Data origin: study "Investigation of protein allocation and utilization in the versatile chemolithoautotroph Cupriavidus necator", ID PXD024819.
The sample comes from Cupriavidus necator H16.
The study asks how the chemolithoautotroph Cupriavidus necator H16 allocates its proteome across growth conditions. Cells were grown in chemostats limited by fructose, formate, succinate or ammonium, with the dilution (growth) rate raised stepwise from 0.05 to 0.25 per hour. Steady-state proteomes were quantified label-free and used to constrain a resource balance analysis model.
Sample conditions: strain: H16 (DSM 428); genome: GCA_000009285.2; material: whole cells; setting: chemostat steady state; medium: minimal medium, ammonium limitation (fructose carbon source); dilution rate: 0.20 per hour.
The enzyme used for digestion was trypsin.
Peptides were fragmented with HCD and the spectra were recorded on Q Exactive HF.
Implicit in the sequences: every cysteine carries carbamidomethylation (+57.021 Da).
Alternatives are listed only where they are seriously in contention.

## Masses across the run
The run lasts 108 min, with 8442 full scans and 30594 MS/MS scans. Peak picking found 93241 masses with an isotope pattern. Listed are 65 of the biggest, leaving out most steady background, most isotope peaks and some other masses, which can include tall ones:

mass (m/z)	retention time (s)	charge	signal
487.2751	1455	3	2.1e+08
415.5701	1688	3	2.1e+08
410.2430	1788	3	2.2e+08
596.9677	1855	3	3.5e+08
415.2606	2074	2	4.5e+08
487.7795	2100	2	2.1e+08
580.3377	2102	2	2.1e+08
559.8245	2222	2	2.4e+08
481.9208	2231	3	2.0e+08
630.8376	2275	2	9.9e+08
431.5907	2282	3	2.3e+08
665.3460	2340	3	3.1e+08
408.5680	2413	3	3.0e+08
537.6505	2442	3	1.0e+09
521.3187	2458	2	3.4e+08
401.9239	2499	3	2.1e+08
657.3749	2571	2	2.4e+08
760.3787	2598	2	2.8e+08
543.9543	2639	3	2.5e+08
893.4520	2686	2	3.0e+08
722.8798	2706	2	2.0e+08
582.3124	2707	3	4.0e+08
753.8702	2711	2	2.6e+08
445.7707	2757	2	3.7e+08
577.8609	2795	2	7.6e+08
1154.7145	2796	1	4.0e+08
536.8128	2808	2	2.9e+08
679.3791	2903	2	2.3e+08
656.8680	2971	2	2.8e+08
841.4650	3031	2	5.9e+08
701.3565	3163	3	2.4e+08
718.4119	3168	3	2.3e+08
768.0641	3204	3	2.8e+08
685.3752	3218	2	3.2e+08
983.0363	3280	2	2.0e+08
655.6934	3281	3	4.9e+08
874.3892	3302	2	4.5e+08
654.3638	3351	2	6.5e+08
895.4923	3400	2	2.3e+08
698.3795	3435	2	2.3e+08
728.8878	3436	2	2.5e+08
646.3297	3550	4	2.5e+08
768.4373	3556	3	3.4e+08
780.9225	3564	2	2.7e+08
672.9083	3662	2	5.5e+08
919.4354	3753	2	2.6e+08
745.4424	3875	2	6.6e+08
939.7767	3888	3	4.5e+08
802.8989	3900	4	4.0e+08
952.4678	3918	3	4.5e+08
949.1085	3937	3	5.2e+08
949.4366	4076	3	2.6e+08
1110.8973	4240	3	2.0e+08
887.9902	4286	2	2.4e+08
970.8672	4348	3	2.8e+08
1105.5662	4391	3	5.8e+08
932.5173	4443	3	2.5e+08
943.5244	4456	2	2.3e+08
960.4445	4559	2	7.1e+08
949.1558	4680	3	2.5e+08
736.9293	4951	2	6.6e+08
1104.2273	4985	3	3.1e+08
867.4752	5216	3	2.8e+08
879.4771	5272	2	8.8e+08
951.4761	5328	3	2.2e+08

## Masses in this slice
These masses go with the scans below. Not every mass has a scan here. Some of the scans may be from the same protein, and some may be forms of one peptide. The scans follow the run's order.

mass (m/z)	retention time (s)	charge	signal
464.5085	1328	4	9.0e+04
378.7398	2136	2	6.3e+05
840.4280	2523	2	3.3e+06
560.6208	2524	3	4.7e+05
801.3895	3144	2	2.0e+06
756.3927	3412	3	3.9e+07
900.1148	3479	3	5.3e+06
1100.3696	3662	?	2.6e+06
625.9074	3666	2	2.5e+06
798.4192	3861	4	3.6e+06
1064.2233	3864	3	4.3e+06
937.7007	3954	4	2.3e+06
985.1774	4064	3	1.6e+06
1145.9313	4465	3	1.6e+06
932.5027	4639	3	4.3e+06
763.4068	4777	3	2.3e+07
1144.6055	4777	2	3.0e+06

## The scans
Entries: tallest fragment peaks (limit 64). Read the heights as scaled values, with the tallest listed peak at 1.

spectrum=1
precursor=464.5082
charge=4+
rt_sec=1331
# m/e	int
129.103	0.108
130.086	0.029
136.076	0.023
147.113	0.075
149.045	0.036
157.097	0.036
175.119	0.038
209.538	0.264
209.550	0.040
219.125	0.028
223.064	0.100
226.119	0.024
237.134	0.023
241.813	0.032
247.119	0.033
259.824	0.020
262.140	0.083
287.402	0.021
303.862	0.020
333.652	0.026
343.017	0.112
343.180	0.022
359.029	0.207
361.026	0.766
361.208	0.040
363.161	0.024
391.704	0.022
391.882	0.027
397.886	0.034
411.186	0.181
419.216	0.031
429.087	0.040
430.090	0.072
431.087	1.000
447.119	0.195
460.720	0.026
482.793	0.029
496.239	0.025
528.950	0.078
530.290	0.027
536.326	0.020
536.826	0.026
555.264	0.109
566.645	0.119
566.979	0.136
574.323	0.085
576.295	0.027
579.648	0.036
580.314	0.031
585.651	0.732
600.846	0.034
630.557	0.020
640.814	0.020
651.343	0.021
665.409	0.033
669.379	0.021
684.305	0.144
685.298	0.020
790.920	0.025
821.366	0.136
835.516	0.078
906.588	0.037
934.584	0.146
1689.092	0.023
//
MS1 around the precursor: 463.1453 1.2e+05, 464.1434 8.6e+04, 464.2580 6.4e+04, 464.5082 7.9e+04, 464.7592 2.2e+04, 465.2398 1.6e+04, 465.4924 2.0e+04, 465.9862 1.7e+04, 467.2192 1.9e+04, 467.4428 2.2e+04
Interpreted peaks: {"175.119": "y1", "555.264": "y4", "684.305": "y5", "821.366": "y6", "411.186": "y6++", "460.720": "y7++", "496.239": "y8++", "528.950": "y13+++", "566.645": "y14+++", "585.651": "y15+++", "157.097": "b2", "934.584": "b9", "333.652": "y5-H2O++", "536.326": "b5-H2O", "129.103": "a2", "906.588": "a9", "566.979": "y14+++ M+1"}
Putative IDs:
  VGLQRPLVAVHEHNER as its M+1 isotope (99%)
From: Ribosomal RNA small subunit methyltransferase I (rsmI, Q0K5T3)

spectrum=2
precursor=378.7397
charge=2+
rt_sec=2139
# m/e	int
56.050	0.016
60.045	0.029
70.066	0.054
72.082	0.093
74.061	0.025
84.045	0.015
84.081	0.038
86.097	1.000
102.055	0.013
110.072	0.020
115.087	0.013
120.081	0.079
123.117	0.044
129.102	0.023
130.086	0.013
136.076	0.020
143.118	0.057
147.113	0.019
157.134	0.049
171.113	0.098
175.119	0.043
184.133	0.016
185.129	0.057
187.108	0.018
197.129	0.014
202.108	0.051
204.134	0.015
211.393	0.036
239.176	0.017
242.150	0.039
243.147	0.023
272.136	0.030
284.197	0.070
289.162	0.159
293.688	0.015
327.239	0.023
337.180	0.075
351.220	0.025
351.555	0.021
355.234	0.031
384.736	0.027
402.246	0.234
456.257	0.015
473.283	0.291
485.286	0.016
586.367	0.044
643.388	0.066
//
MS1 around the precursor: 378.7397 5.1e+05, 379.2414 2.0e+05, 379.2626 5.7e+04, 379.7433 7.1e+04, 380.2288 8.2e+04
Interpreted peaks: {"175.119": "y1", "289.162": "y3", "402.246": "y4", "473.283": "y5", "586.367": "y6", "293.688": "y6++", "643.388": "y7", "171.113": "b2", "284.197": "b3", "355.234": "b4", "272.136": "y3-NH3", "456.257": "y5-NH3", "143.118": "a2", "327.239": "a4", "157.134": "LA-CO internal", "185.129": "LA internal", "242.150": "GLA internal", "86.097": "imm L/I"}
Putative IDs:
  LGLALGGR (90%)
  LGIALNR (10%)
From: Glycerol-3-phosphate dehydrogenase [NAD(P)+] (gpsA, Q0KET4)

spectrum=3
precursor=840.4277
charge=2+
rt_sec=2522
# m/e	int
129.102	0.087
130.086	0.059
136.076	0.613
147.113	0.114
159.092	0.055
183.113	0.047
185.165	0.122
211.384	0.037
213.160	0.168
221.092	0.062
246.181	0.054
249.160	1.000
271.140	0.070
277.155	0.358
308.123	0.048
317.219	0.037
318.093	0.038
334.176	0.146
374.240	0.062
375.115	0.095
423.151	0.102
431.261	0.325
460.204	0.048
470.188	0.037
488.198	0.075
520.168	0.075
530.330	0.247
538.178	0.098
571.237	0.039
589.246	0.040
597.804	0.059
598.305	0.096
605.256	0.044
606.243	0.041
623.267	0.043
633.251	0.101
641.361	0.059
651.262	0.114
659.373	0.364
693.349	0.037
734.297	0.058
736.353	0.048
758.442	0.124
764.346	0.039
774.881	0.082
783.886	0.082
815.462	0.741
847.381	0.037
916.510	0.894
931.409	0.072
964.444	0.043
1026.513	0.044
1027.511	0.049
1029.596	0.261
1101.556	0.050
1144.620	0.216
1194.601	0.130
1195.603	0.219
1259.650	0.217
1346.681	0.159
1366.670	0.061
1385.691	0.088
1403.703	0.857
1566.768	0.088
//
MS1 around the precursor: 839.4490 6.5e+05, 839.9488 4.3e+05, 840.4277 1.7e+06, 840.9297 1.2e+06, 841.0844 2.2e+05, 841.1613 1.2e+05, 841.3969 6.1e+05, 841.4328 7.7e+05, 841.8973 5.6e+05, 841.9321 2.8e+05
Interpreted peaks: {"147.113": "y1", "246.181": "y2", "317.219": "y3", "374.240": "y4", "431.261": "y5", "530.330": "y6", "659.373": "y7", "758.442": "y8", "815.462": "y9", "916.510": "y10", "1029.596": "y11", "1144.620": "y12", "1259.650": "y13", "1346.681": "y14", "1403.703": "y15", "1566.768": "y16", "783.886": "y16++", "277.155": "b2", "334.176": "b3", "651.262": "b6", "764.346": "b7", "129.102": "y1-H2O", "130.086": "y1-NH3", "641.361": "y7-H2O", "1385.691": "y15-H2O", "693.349": "y15-H2O++", "774.881": "y16-H2O++", "633.251": "b6-H2O", "847.381": "b8-H2O", "249.160": "a2", "623.267": "a6", "736.353": "a7", "221.092": "YG internal", "308.123": "YGS internal", "318.093": "SDD internal", "375.115": "GSDD internal", "423.151": "YGSD internal", "136.076": "imm Y"}
Putative IDs:
  IYGSDDLTGVEVGGAVK (99%)
From: Glycerol-3-phosphate dehydrogenase [NAD(P)+] (gpsA, Q0KET4)

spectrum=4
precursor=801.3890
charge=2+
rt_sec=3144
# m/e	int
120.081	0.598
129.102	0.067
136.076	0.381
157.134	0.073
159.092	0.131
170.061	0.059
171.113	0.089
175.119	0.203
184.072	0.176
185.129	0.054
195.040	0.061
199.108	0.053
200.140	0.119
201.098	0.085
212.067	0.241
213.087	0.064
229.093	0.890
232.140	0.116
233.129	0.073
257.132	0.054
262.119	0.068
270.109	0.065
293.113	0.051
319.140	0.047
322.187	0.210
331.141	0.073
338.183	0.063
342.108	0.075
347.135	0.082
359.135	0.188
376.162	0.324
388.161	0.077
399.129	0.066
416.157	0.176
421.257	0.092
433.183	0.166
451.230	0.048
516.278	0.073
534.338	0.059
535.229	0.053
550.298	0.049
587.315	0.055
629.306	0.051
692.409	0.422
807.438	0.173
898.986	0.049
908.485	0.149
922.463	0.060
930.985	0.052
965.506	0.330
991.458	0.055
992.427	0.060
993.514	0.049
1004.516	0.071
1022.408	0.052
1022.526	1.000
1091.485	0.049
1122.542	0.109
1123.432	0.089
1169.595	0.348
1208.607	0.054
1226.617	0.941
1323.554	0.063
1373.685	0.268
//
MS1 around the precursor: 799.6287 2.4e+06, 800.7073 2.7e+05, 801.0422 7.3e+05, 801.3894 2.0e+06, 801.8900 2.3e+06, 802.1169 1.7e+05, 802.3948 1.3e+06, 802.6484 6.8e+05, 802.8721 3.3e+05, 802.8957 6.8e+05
Interpreted peaks: none made
Putative IDs: none found

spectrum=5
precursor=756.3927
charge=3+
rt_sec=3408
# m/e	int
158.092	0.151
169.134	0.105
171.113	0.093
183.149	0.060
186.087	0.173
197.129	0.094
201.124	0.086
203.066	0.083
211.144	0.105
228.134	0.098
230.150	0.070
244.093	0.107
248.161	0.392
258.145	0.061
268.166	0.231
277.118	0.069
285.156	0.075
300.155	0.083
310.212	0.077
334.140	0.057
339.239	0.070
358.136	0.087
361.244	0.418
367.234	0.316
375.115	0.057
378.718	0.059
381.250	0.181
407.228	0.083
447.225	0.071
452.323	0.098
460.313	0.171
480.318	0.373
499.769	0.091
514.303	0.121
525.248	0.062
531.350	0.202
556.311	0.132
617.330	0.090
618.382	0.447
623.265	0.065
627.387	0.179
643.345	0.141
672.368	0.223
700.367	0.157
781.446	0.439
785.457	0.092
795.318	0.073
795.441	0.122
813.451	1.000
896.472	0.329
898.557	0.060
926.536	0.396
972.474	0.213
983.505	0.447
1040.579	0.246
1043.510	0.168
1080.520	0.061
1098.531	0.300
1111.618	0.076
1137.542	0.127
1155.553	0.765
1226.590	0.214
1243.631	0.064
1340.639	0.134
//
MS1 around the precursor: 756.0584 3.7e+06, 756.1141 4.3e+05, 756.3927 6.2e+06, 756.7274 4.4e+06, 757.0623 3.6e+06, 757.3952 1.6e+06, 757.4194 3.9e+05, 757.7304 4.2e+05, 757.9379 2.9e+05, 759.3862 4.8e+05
Interpreted peaks: {"248.161": "y2", "361.244": "y3", "460.313": "y4", "531.350": "y5", "618.382": "y6", "781.446": "y7", "896.472": "y8", "983.505": "y9", "1098.531": "y10", "1155.553": "y11", "1226.590": "y12", "1340.639": "y13", "211.144": "b2", "310.212": "b3", "381.250": "b4", "480.318": "b5", "627.387": "b6", "813.451": "b8", "926.536": "b9", "1040.579": "b10", "1111.618": "b11", "230.150": "y2-H2O", "1080.520": "y10-H2O", "1137.542": "y11-H2O", "795.441": "b8-H2O", "183.149": "a2", "452.323": "a5", "785.457": "a8", "158.092": "NA-CO internal", "169.134": "PV-CO internal", "171.113": "VA internal", "186.087": "NA internal", "197.129": "PV internal", "203.066": "DS internal", "228.134": "IN internal", "244.093": "AGD internal", "258.145": "SAV internal", "268.166": "PVA internal", "277.118": "FE internal", "285.156": "GIN internal", "300.155": "EGI internal", "334.140": "FEG internal", "358.136": "NAGD internal", "367.234": "PVAV internal", "375.115": "GDSD internal", "447.225": "AVFE internal", "514.303": "PVAVF internal", "643.345": "PVAVFE internal"}
Putative IDs:
  IPVAVFEGINAGDSDYSAVITK as its M+1 isotope (90%)
From: ABC-type transporter, periplasmic component: HAAT family (livK1, Q0K8G3)

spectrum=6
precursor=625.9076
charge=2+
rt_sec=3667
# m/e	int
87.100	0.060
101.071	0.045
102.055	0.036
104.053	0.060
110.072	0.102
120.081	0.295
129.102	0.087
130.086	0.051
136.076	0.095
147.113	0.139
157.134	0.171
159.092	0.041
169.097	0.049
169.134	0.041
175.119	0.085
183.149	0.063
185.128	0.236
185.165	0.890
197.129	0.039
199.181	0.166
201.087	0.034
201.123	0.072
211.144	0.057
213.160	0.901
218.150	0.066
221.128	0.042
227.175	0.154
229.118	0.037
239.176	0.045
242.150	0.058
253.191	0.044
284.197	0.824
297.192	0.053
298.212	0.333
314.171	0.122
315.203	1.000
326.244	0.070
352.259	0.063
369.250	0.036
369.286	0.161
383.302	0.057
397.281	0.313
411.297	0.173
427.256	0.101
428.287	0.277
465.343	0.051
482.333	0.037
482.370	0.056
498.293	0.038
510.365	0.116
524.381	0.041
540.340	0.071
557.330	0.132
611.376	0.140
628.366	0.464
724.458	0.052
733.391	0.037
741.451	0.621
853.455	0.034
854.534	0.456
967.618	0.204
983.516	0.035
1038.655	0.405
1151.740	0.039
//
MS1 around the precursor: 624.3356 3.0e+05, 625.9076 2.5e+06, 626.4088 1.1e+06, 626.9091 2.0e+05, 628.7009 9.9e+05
Interpreted peaks: {"147.113": "y1", "218.150": "y2", "315.203": "y3", "428.287": "y4", "557.330": "y5", "628.366": "y6", "741.451": "y7", "854.534": "y8", "967.618": "y9", "1038.655": "y10", "1151.740": "y11", "213.160": "b2", "284.197": "b3", "397.281": "b4", "510.365": "b5", "129.102": "y1-H2O", "130.086": "y1-NH3", "201.123": "y2-NH3", "297.192": "y3-H2O", "185.165": "a2", "369.286": "a4", "482.370": "a5", "157.134": "LA-CO internal", "169.097": "PA internal", "183.149": "LP-CO internal", "185.128": "LA internal", "199.181": "LL-CO internal", "201.087": "AE internal", "211.144": "LP internal", "227.175": "LL internal", "298.212": "LAL internal", "314.171": "LAE internal", "411.297": "LALL internal", "427.256": "LLAE internal", "102.055": "imm E"}
Putative IDs:
  VLALLLAELPAK (99%)
From: Ribosomal RNA small subunit methyltransferase I (rsmI, Q0K5T3)

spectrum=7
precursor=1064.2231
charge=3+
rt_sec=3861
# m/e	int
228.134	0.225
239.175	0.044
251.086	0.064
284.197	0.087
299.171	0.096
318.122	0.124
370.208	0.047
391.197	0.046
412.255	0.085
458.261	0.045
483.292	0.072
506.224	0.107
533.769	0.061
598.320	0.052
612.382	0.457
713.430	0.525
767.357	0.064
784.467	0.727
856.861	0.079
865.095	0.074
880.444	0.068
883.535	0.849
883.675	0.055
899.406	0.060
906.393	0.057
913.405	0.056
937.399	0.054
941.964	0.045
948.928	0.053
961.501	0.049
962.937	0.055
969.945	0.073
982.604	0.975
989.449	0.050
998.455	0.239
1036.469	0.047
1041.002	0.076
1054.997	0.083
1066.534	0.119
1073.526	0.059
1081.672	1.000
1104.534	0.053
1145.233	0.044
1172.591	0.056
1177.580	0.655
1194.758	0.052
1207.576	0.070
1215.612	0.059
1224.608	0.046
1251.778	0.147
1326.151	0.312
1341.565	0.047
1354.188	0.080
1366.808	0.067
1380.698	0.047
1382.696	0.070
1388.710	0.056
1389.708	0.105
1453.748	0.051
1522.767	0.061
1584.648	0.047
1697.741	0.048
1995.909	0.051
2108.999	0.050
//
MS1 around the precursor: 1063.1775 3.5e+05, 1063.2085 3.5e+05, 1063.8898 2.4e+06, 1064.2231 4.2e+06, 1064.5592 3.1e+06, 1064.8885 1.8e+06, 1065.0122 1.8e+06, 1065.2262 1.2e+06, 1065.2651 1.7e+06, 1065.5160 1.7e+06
Interpreted peaks: {"612.382": "y6", "713.430": "y7", "784.467": "y8", "883.535": "y9", "982.604": "y10", "1081.672": "y11", "1194.758": "y12", "1251.778": "y13", "1366.808": "y14", "1354.188": "y27++", "1389.708": "y28++", "1453.748": "y29++", "284.197": "b3", "412.255": "b4", "483.292": "b5", "598.320": "b6", "1073.526": "b10", "1172.591": "b11", "1380.698": "b13", "1522.767": "b15", "969.945": "b19++", "1995.909": "b20", "998.455": "b20++", "2108.999": "b21", "1054.997": "b21++", "1104.534": "b22++", "989.449": "b20-H2O++", "228.134": "VQ internal", "299.171": "AVQ internal", "370.208": "AVQA internal"}
Putative IDs:
  LAVQADFEQAVAHAADDADGIVVVATPVAGLR as its M+1 isotope (99%)
From: Glycerol-3-phosphate dehydrogenase [NAD(P)+] (gpsA, Q0KET4)

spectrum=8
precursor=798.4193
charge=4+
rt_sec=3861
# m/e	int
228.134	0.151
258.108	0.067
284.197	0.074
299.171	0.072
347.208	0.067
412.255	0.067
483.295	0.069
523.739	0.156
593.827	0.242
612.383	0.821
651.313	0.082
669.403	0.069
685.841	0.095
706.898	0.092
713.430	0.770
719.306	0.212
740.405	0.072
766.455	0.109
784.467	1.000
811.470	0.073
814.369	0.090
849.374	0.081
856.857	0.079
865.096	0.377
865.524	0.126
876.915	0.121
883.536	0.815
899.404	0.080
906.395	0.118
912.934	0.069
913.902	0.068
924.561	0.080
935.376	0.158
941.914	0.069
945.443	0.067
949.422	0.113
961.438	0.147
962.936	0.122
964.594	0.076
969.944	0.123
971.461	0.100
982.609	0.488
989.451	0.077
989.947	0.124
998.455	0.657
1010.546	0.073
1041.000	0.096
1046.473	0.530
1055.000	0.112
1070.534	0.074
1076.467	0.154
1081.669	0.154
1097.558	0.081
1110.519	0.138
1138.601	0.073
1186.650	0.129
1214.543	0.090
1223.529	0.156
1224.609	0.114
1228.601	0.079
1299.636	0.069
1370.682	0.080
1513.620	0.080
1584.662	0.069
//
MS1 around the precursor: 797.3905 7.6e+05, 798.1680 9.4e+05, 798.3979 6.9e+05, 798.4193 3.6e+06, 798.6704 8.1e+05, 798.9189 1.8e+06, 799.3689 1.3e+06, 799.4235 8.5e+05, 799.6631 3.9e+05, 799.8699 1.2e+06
Interpreted peaks: {"612.383": "y6", "713.430": "y7", "784.467": "y8", "883.536": "y9", "982.609": "y10", "1081.669": "y11", "284.197": "b3", "412.255": "b4", "483.295": "b5", "876.915": "b17++", "969.944": "b19++", "998.455": "b20++", "1055.000": "b21++", "766.455": "y8-H2O", "865.524": "y9-H2O", "964.594": "y10-H2O", "961.438": "b19-NH3++", "989.451": "b20-H2O++", "989.947": "b20-NH3++", "228.134": "VQ internal", "258.108": "EQ internal", "299.171": "AVQ internal"}
Putative IDs:
  LAVQADFEQAVAHAADDADGIVVVATPVAGLR as its M+1 isotope (90%)
From: Glycerol-3-phosphate dehydrogenase [NAD(P)+] (gpsA, Q0KET4)

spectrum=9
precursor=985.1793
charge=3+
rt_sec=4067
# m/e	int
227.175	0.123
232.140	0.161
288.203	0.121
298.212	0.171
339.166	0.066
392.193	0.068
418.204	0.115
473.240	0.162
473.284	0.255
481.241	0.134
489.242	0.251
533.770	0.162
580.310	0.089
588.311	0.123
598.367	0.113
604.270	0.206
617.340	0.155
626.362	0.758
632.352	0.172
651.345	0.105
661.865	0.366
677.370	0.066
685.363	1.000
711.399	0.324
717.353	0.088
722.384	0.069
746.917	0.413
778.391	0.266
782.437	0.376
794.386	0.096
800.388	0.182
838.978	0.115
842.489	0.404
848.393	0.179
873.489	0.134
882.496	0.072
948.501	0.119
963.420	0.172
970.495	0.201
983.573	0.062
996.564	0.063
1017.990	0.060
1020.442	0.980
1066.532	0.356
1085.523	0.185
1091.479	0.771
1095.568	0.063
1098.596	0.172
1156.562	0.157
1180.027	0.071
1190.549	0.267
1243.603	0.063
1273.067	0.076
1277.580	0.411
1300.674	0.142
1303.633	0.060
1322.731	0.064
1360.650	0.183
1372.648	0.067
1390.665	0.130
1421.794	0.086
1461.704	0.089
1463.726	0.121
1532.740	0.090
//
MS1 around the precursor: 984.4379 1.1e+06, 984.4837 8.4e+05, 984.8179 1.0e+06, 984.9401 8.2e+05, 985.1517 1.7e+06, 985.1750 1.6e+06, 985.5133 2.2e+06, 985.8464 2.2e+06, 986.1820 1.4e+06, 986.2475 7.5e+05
Interpreted peaks: {"232.140": "y2", "418.204": "y4", "489.242": "y5", "604.270": "y6", "717.353": "y7", "848.393": "y8", "963.420": "y9", "1020.442": "y10", "1091.479": "y11", "1190.549": "y12", "1277.580": "y13", "1390.665": "y14", "1461.704": "y15", "1532.740": "y16", "632.352": "b7", "842.489": "b9", "996.564": "b11", "1322.731": "b15", "661.865": "b15++", "1421.794": "b16", "711.399": "b16++", "746.917": "b17++", "782.437": "b18++", "838.978": "b19++", "882.496": "b20++", "1372.648": "y14-H2O", "1300.674": "y28-NH3++", "617.340": "b14-H2O++", "873.489": "b20-H2O++", "339.166": "PGPS internal", "481.241": "PGPSAA internal"}
Putative IDs:
  AAGHPVVPLPGPSAAVAALSVAGDMLDAGEGR (99%)
From: Ribosomal RNA small subunit methyltransferase I (rsmI, Q0K5T3)
Probable co-eluting peptide: ERNLIPFLDMAYQGFADGIDPDGAAVR, 3+, precursor 984.48. Ions: y5 473.284, y6 588.311, b5 626.362, y7 685.363, y8 800.388, y10 970.495, b8 983.573, y11 1085.523, b9 1098.596, y12 1156.562, y13 1303.633, y14 1360.650

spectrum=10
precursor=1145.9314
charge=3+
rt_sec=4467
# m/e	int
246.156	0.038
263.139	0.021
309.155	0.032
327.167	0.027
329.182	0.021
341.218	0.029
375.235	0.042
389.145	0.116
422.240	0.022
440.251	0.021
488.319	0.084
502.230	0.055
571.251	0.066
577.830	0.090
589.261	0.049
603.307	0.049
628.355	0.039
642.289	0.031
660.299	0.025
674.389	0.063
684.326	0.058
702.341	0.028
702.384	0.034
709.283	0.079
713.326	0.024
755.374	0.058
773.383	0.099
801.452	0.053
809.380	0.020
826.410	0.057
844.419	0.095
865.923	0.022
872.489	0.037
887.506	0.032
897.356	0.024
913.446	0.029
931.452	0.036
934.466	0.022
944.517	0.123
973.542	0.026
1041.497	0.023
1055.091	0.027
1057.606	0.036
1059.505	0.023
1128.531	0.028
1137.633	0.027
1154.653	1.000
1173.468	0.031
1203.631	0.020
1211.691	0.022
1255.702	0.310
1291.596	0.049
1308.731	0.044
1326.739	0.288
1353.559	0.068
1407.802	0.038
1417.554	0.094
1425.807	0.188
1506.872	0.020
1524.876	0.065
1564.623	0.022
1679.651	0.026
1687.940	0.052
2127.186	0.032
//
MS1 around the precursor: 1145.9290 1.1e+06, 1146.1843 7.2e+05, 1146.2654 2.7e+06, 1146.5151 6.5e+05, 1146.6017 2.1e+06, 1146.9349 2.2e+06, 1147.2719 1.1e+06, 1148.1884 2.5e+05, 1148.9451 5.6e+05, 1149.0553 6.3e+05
Interpreted peaks: {"375.235": "y3", "488.319": "y4", "674.389": "y6", "944.517": "y9", "1057.606": "y10", "1154.653": "y11", "577.830": "y11++", "1255.702": "y12", "628.355": "y12++", "1326.739": "y13", "1425.807": "y14", "1524.876": "y15", "1687.940": "y16", "2127.186": "y21", "389.145": "b3", "502.230": "b4", "589.261": "b5", "702.341": "b6", "773.383": "b7", "844.419": "b8", "931.452": "b9", "1059.505": "b10", "329.182": "y6-NH3++", "1137.633": "y11-NH3", "1308.731": "y13-H2O", "1407.802": "y14-H2O", "1506.872": "y15-H2O", "1055.091": "y21-H2O++", "571.251": "b5-H2O", "755.374": "b7-H2O", "826.410": "b8-H2O", "913.446": "b9-H2O", "1041.497": "b10-H2O", "1128.531": "b11-H2O", "1291.596": "b12-H2O", "263.139": "YV internal", "327.167": "PAGT internal", "440.251": "PAGTL internal"}
Putative IDs:
  SDWISLAASQSYPAGTLYVVATPIGNVADLSLR (99%)
From: Ribosomal RNA small subunit methyltransferase I (rsmI, Q0K5T3)

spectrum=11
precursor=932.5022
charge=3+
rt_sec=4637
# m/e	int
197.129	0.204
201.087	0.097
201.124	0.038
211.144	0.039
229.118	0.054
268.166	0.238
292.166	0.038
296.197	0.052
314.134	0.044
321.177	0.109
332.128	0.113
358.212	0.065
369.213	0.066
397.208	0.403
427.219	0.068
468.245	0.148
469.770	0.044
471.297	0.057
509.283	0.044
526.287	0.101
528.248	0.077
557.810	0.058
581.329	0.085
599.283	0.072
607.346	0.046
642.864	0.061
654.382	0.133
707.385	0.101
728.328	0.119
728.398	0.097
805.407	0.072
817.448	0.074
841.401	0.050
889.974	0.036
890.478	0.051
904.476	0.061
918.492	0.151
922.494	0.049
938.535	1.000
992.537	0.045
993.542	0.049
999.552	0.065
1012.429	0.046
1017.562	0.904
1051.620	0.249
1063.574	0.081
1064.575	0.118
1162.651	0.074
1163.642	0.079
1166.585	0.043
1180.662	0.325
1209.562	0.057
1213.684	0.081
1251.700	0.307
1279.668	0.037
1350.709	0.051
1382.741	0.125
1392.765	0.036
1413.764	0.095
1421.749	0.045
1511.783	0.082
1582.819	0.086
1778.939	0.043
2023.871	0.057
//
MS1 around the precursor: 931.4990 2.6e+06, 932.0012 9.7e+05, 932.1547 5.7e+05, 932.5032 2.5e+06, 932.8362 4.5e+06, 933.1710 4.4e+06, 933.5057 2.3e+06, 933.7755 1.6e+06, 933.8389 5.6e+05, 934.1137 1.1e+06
Interpreted peaks: {"321.177": "y3", "468.245": "y4", "581.329": "y5", "728.398": "y6", "938.535": "y8", "469.770": "y8++", "1051.620": "y9", "1180.662": "y10", "1251.700": "y11", "1382.741": "y12", "1511.783": "y13", "1582.819": "y14", "1778.939": "y16", "889.974": "y16++", "201.124": "b2", "805.407": "b7", "918.492": "b8", "1017.562": "b9", "509.283": "b9++", "557.810": "b10++", "1213.684": "b11", "607.346": "b11++", "642.864": "b12++", "1413.764": "b13", "707.385": "b13++", "1162.651": "y10-H2O", "1163.642": "y10-NH3", "999.552": "b9-H2O", "197.129": "VP internal", "201.087": "AE internal", "211.144": "LP internal", "229.118": "DL internal", "268.166": "PVA internal", "292.166": "YK internal", "296.197": "VPV internal", "314.134": "PTD internal", "332.128": "AEM internal", "358.212": "PLF internal", "397.208": "PVAE internal", "427.219": "PTDL internal", "471.297": "LPLF internal", "526.287": "PTDLV internal", "528.248": "PVAEM internal", "599.283": "PVAEMA internal", "890.478": "y16++ M+1"}
Putative IDs:
  LSYKPTDLVPVAEMAELPLFLFSSK (99%)
From: Probable extra-cytoplasmic solute receptor (H16_B1078, Q0K2A5)

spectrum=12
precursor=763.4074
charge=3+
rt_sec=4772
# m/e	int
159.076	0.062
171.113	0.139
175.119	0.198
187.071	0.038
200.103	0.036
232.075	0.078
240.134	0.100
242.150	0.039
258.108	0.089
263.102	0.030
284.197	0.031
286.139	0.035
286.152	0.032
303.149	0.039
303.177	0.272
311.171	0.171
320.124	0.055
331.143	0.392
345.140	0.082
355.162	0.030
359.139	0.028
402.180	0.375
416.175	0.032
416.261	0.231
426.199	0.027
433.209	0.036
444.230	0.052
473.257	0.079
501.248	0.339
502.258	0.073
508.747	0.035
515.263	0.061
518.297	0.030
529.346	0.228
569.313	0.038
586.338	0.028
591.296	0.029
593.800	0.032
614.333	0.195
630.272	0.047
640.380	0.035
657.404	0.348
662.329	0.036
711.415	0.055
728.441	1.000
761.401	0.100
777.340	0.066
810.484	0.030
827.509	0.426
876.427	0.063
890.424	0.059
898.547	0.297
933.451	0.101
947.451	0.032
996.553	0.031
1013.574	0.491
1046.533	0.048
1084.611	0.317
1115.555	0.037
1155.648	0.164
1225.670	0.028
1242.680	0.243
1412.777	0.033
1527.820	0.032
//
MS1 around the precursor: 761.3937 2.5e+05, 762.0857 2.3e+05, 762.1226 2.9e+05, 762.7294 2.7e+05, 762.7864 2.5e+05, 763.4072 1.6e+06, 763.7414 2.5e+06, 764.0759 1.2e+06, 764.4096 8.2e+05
Interpreted peaks: {"175.119": "y1", "303.177": "y2", "416.261": "y3", "529.346": "y4", "657.404": "y5", "728.441": "y6", "827.509": "y7", "898.547": "y8", "1013.574": "y9", "1084.611": "y10", "1155.648": "y11", "1242.680": "y12", "1412.777": "y14", "1527.820": "y15", "171.113": "b2", "331.143": "b3", "402.180": "b4", "501.248": "b5", "614.333": "b6", "761.401": "b7", "876.427": "b8", "933.451": "b9", "1046.533": "b10", "286.152": "y2-NH3", "640.380": "y5-NH3", "711.415": "y6-NH3", "810.484": "y7-NH3", "996.553": "y9-NH3", "1115.555": "b11-H2O", "303.149": "a3", "473.257": "a5", "586.338": "a6", "159.076": "SA internal", "187.071": "AD internal", "200.103": "AQ internal", "232.075": "CA internal", "242.150": "QL internal", "258.108": "AAD internal", "263.102": "FD internal", "284.197": "AVL internal", "286.139": "DGL internal", "320.124": "FDG internal", "345.140": "SAAD internal", "433.209": "LFDG internal", "444.230": "CAVL internal"}
Putative IDs:
  AVCAVLFDGLSAADAVAQLLQR (99%)
From: Glycerol-3-phosphate dehydrogenase [NAD(P)+] (gpsA, Q0KET4)

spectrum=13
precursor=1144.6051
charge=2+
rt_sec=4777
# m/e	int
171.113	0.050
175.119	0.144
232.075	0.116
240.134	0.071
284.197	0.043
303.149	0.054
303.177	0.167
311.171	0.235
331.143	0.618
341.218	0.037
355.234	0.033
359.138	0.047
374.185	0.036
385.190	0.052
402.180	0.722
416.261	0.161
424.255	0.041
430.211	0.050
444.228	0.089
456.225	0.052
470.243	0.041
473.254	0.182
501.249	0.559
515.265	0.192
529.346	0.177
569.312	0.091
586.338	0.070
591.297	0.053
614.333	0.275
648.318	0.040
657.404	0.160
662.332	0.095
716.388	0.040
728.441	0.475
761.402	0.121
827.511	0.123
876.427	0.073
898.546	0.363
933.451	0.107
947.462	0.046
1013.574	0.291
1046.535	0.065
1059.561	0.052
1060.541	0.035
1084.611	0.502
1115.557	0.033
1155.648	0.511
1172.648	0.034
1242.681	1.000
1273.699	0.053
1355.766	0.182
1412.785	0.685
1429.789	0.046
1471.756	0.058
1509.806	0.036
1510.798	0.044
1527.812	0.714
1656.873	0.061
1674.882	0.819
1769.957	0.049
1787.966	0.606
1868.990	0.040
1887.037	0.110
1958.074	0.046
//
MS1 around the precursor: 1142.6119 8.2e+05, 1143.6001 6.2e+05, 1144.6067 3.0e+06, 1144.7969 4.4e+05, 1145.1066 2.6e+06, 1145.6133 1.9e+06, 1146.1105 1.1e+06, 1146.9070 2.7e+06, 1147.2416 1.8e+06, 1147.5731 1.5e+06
The same neutral mass as scan 12, in a different charge state and at about the same time. The peaks in common include scan 12's y7, y8, y9, y10, y11, y12, y14 and y15.
Interpreted peaks: {"175.119": "y1", "303.177": "y2", "416.261": "y3", "529.346": "y4", "657.404": "y5", "728.441": "y6", "827.511": "y7", "898.546": "y8", "1013.574": "y9", "1084.611": "y10", "1155.648": "y11", "1242.681": "y12", "1355.766": "y13", "1412.785": "y14", "1527.812": "y15", "1674.882": "y16", "1787.966": "y17", "1887.037": "y18", "1958.074": "y19", "1059.561": "y20++", "171.113": "b2", "331.143": "b3", "402.180": "b4", "501.249": "b5", "614.333": "b6", "761.402": "b7", "876.427": "b8", "933.451": "b9", "1046.535": "b10", "1509.806": "y15-H2O", "1510.798": "y15-NH3", "1656.873": "y16-H2O", "1769.957": "y17-H2O", "1115.557": "b11-H2O", "303.149": "a3", "374.185": "a4", "473.254": "a5", "586.338": "a6", "232.075": "CA internal", "284.197": "AVL internal", "355.234": "QLL internal", "430.211": "VCAV internal", "444.228": "CAVL internal"}
Putative IDs:
  AVCAVLFDGLSAADAVAQLLQR (99%)
From: Glycerol-3-phosphate dehydrogenase [NAD(P)+] (gpsA, Q0KET4)

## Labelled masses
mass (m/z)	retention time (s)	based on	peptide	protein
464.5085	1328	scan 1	VGLQRPLVAVHEHNER as its M+1 isotope	rsmI
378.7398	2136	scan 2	LGLALGGR	gpsA
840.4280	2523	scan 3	IYGSDDLTGVEVGGAVK	gpsA
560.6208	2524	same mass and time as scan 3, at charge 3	IYGSDDLTGVEVGGAVK	gpsA
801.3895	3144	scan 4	unknown	-
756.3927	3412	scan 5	IPVAVFEGINAGDSDYSAVITK as its M+1 isotope	livK1
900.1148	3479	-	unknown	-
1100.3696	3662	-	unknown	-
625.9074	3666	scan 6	VLALLLAELPAK	rsmI
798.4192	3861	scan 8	LAVQADFEQAVAHAADDADGIVVVATPVAGLR as its M+1 isotope	gpsA
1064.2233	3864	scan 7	LAVQADFEQAVAHAADDADGIVVVATPVAGLR as its M+1 isotope	gpsA
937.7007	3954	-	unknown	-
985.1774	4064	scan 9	AAGHPVVPLPGPSAAVAALSVAGDMLDAGEGR	rsmI
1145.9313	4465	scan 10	SDWISLAASQSYPAGTLYVVATPIGNVADLSLR	rsmI
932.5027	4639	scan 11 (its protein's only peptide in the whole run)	LSYKPTDLVPVAEMAELPLFLFSSK	Probable extra-cytoplasmic solute receptor (Q0K2A5) (rests on one peptide)
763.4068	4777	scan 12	AVCAVLFDGLSAADAVAQLLQR	gpsA
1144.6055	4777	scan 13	AVCAVLFDGLSAADAVAQLLQR	gpsA

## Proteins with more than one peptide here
- Scans 1, 6, 9 and 10: 4 peptides of Ribosomal RNA small subunit methyltransferase I (rsmI, Q0K5T3). These scans cover residues 2-34, 60-75, 115-146 and 260-271 of its 302 residues.
- Scans 2, 3, 7, 8, 12 and 13: 4 peptides of Glycerol-3-phosphate dehydrogenase [NAD(P)+] (gpsA, Q0KET4). These scans cover residues 57-88, 182-198, 232-239 and 312-333 of its 338 residues.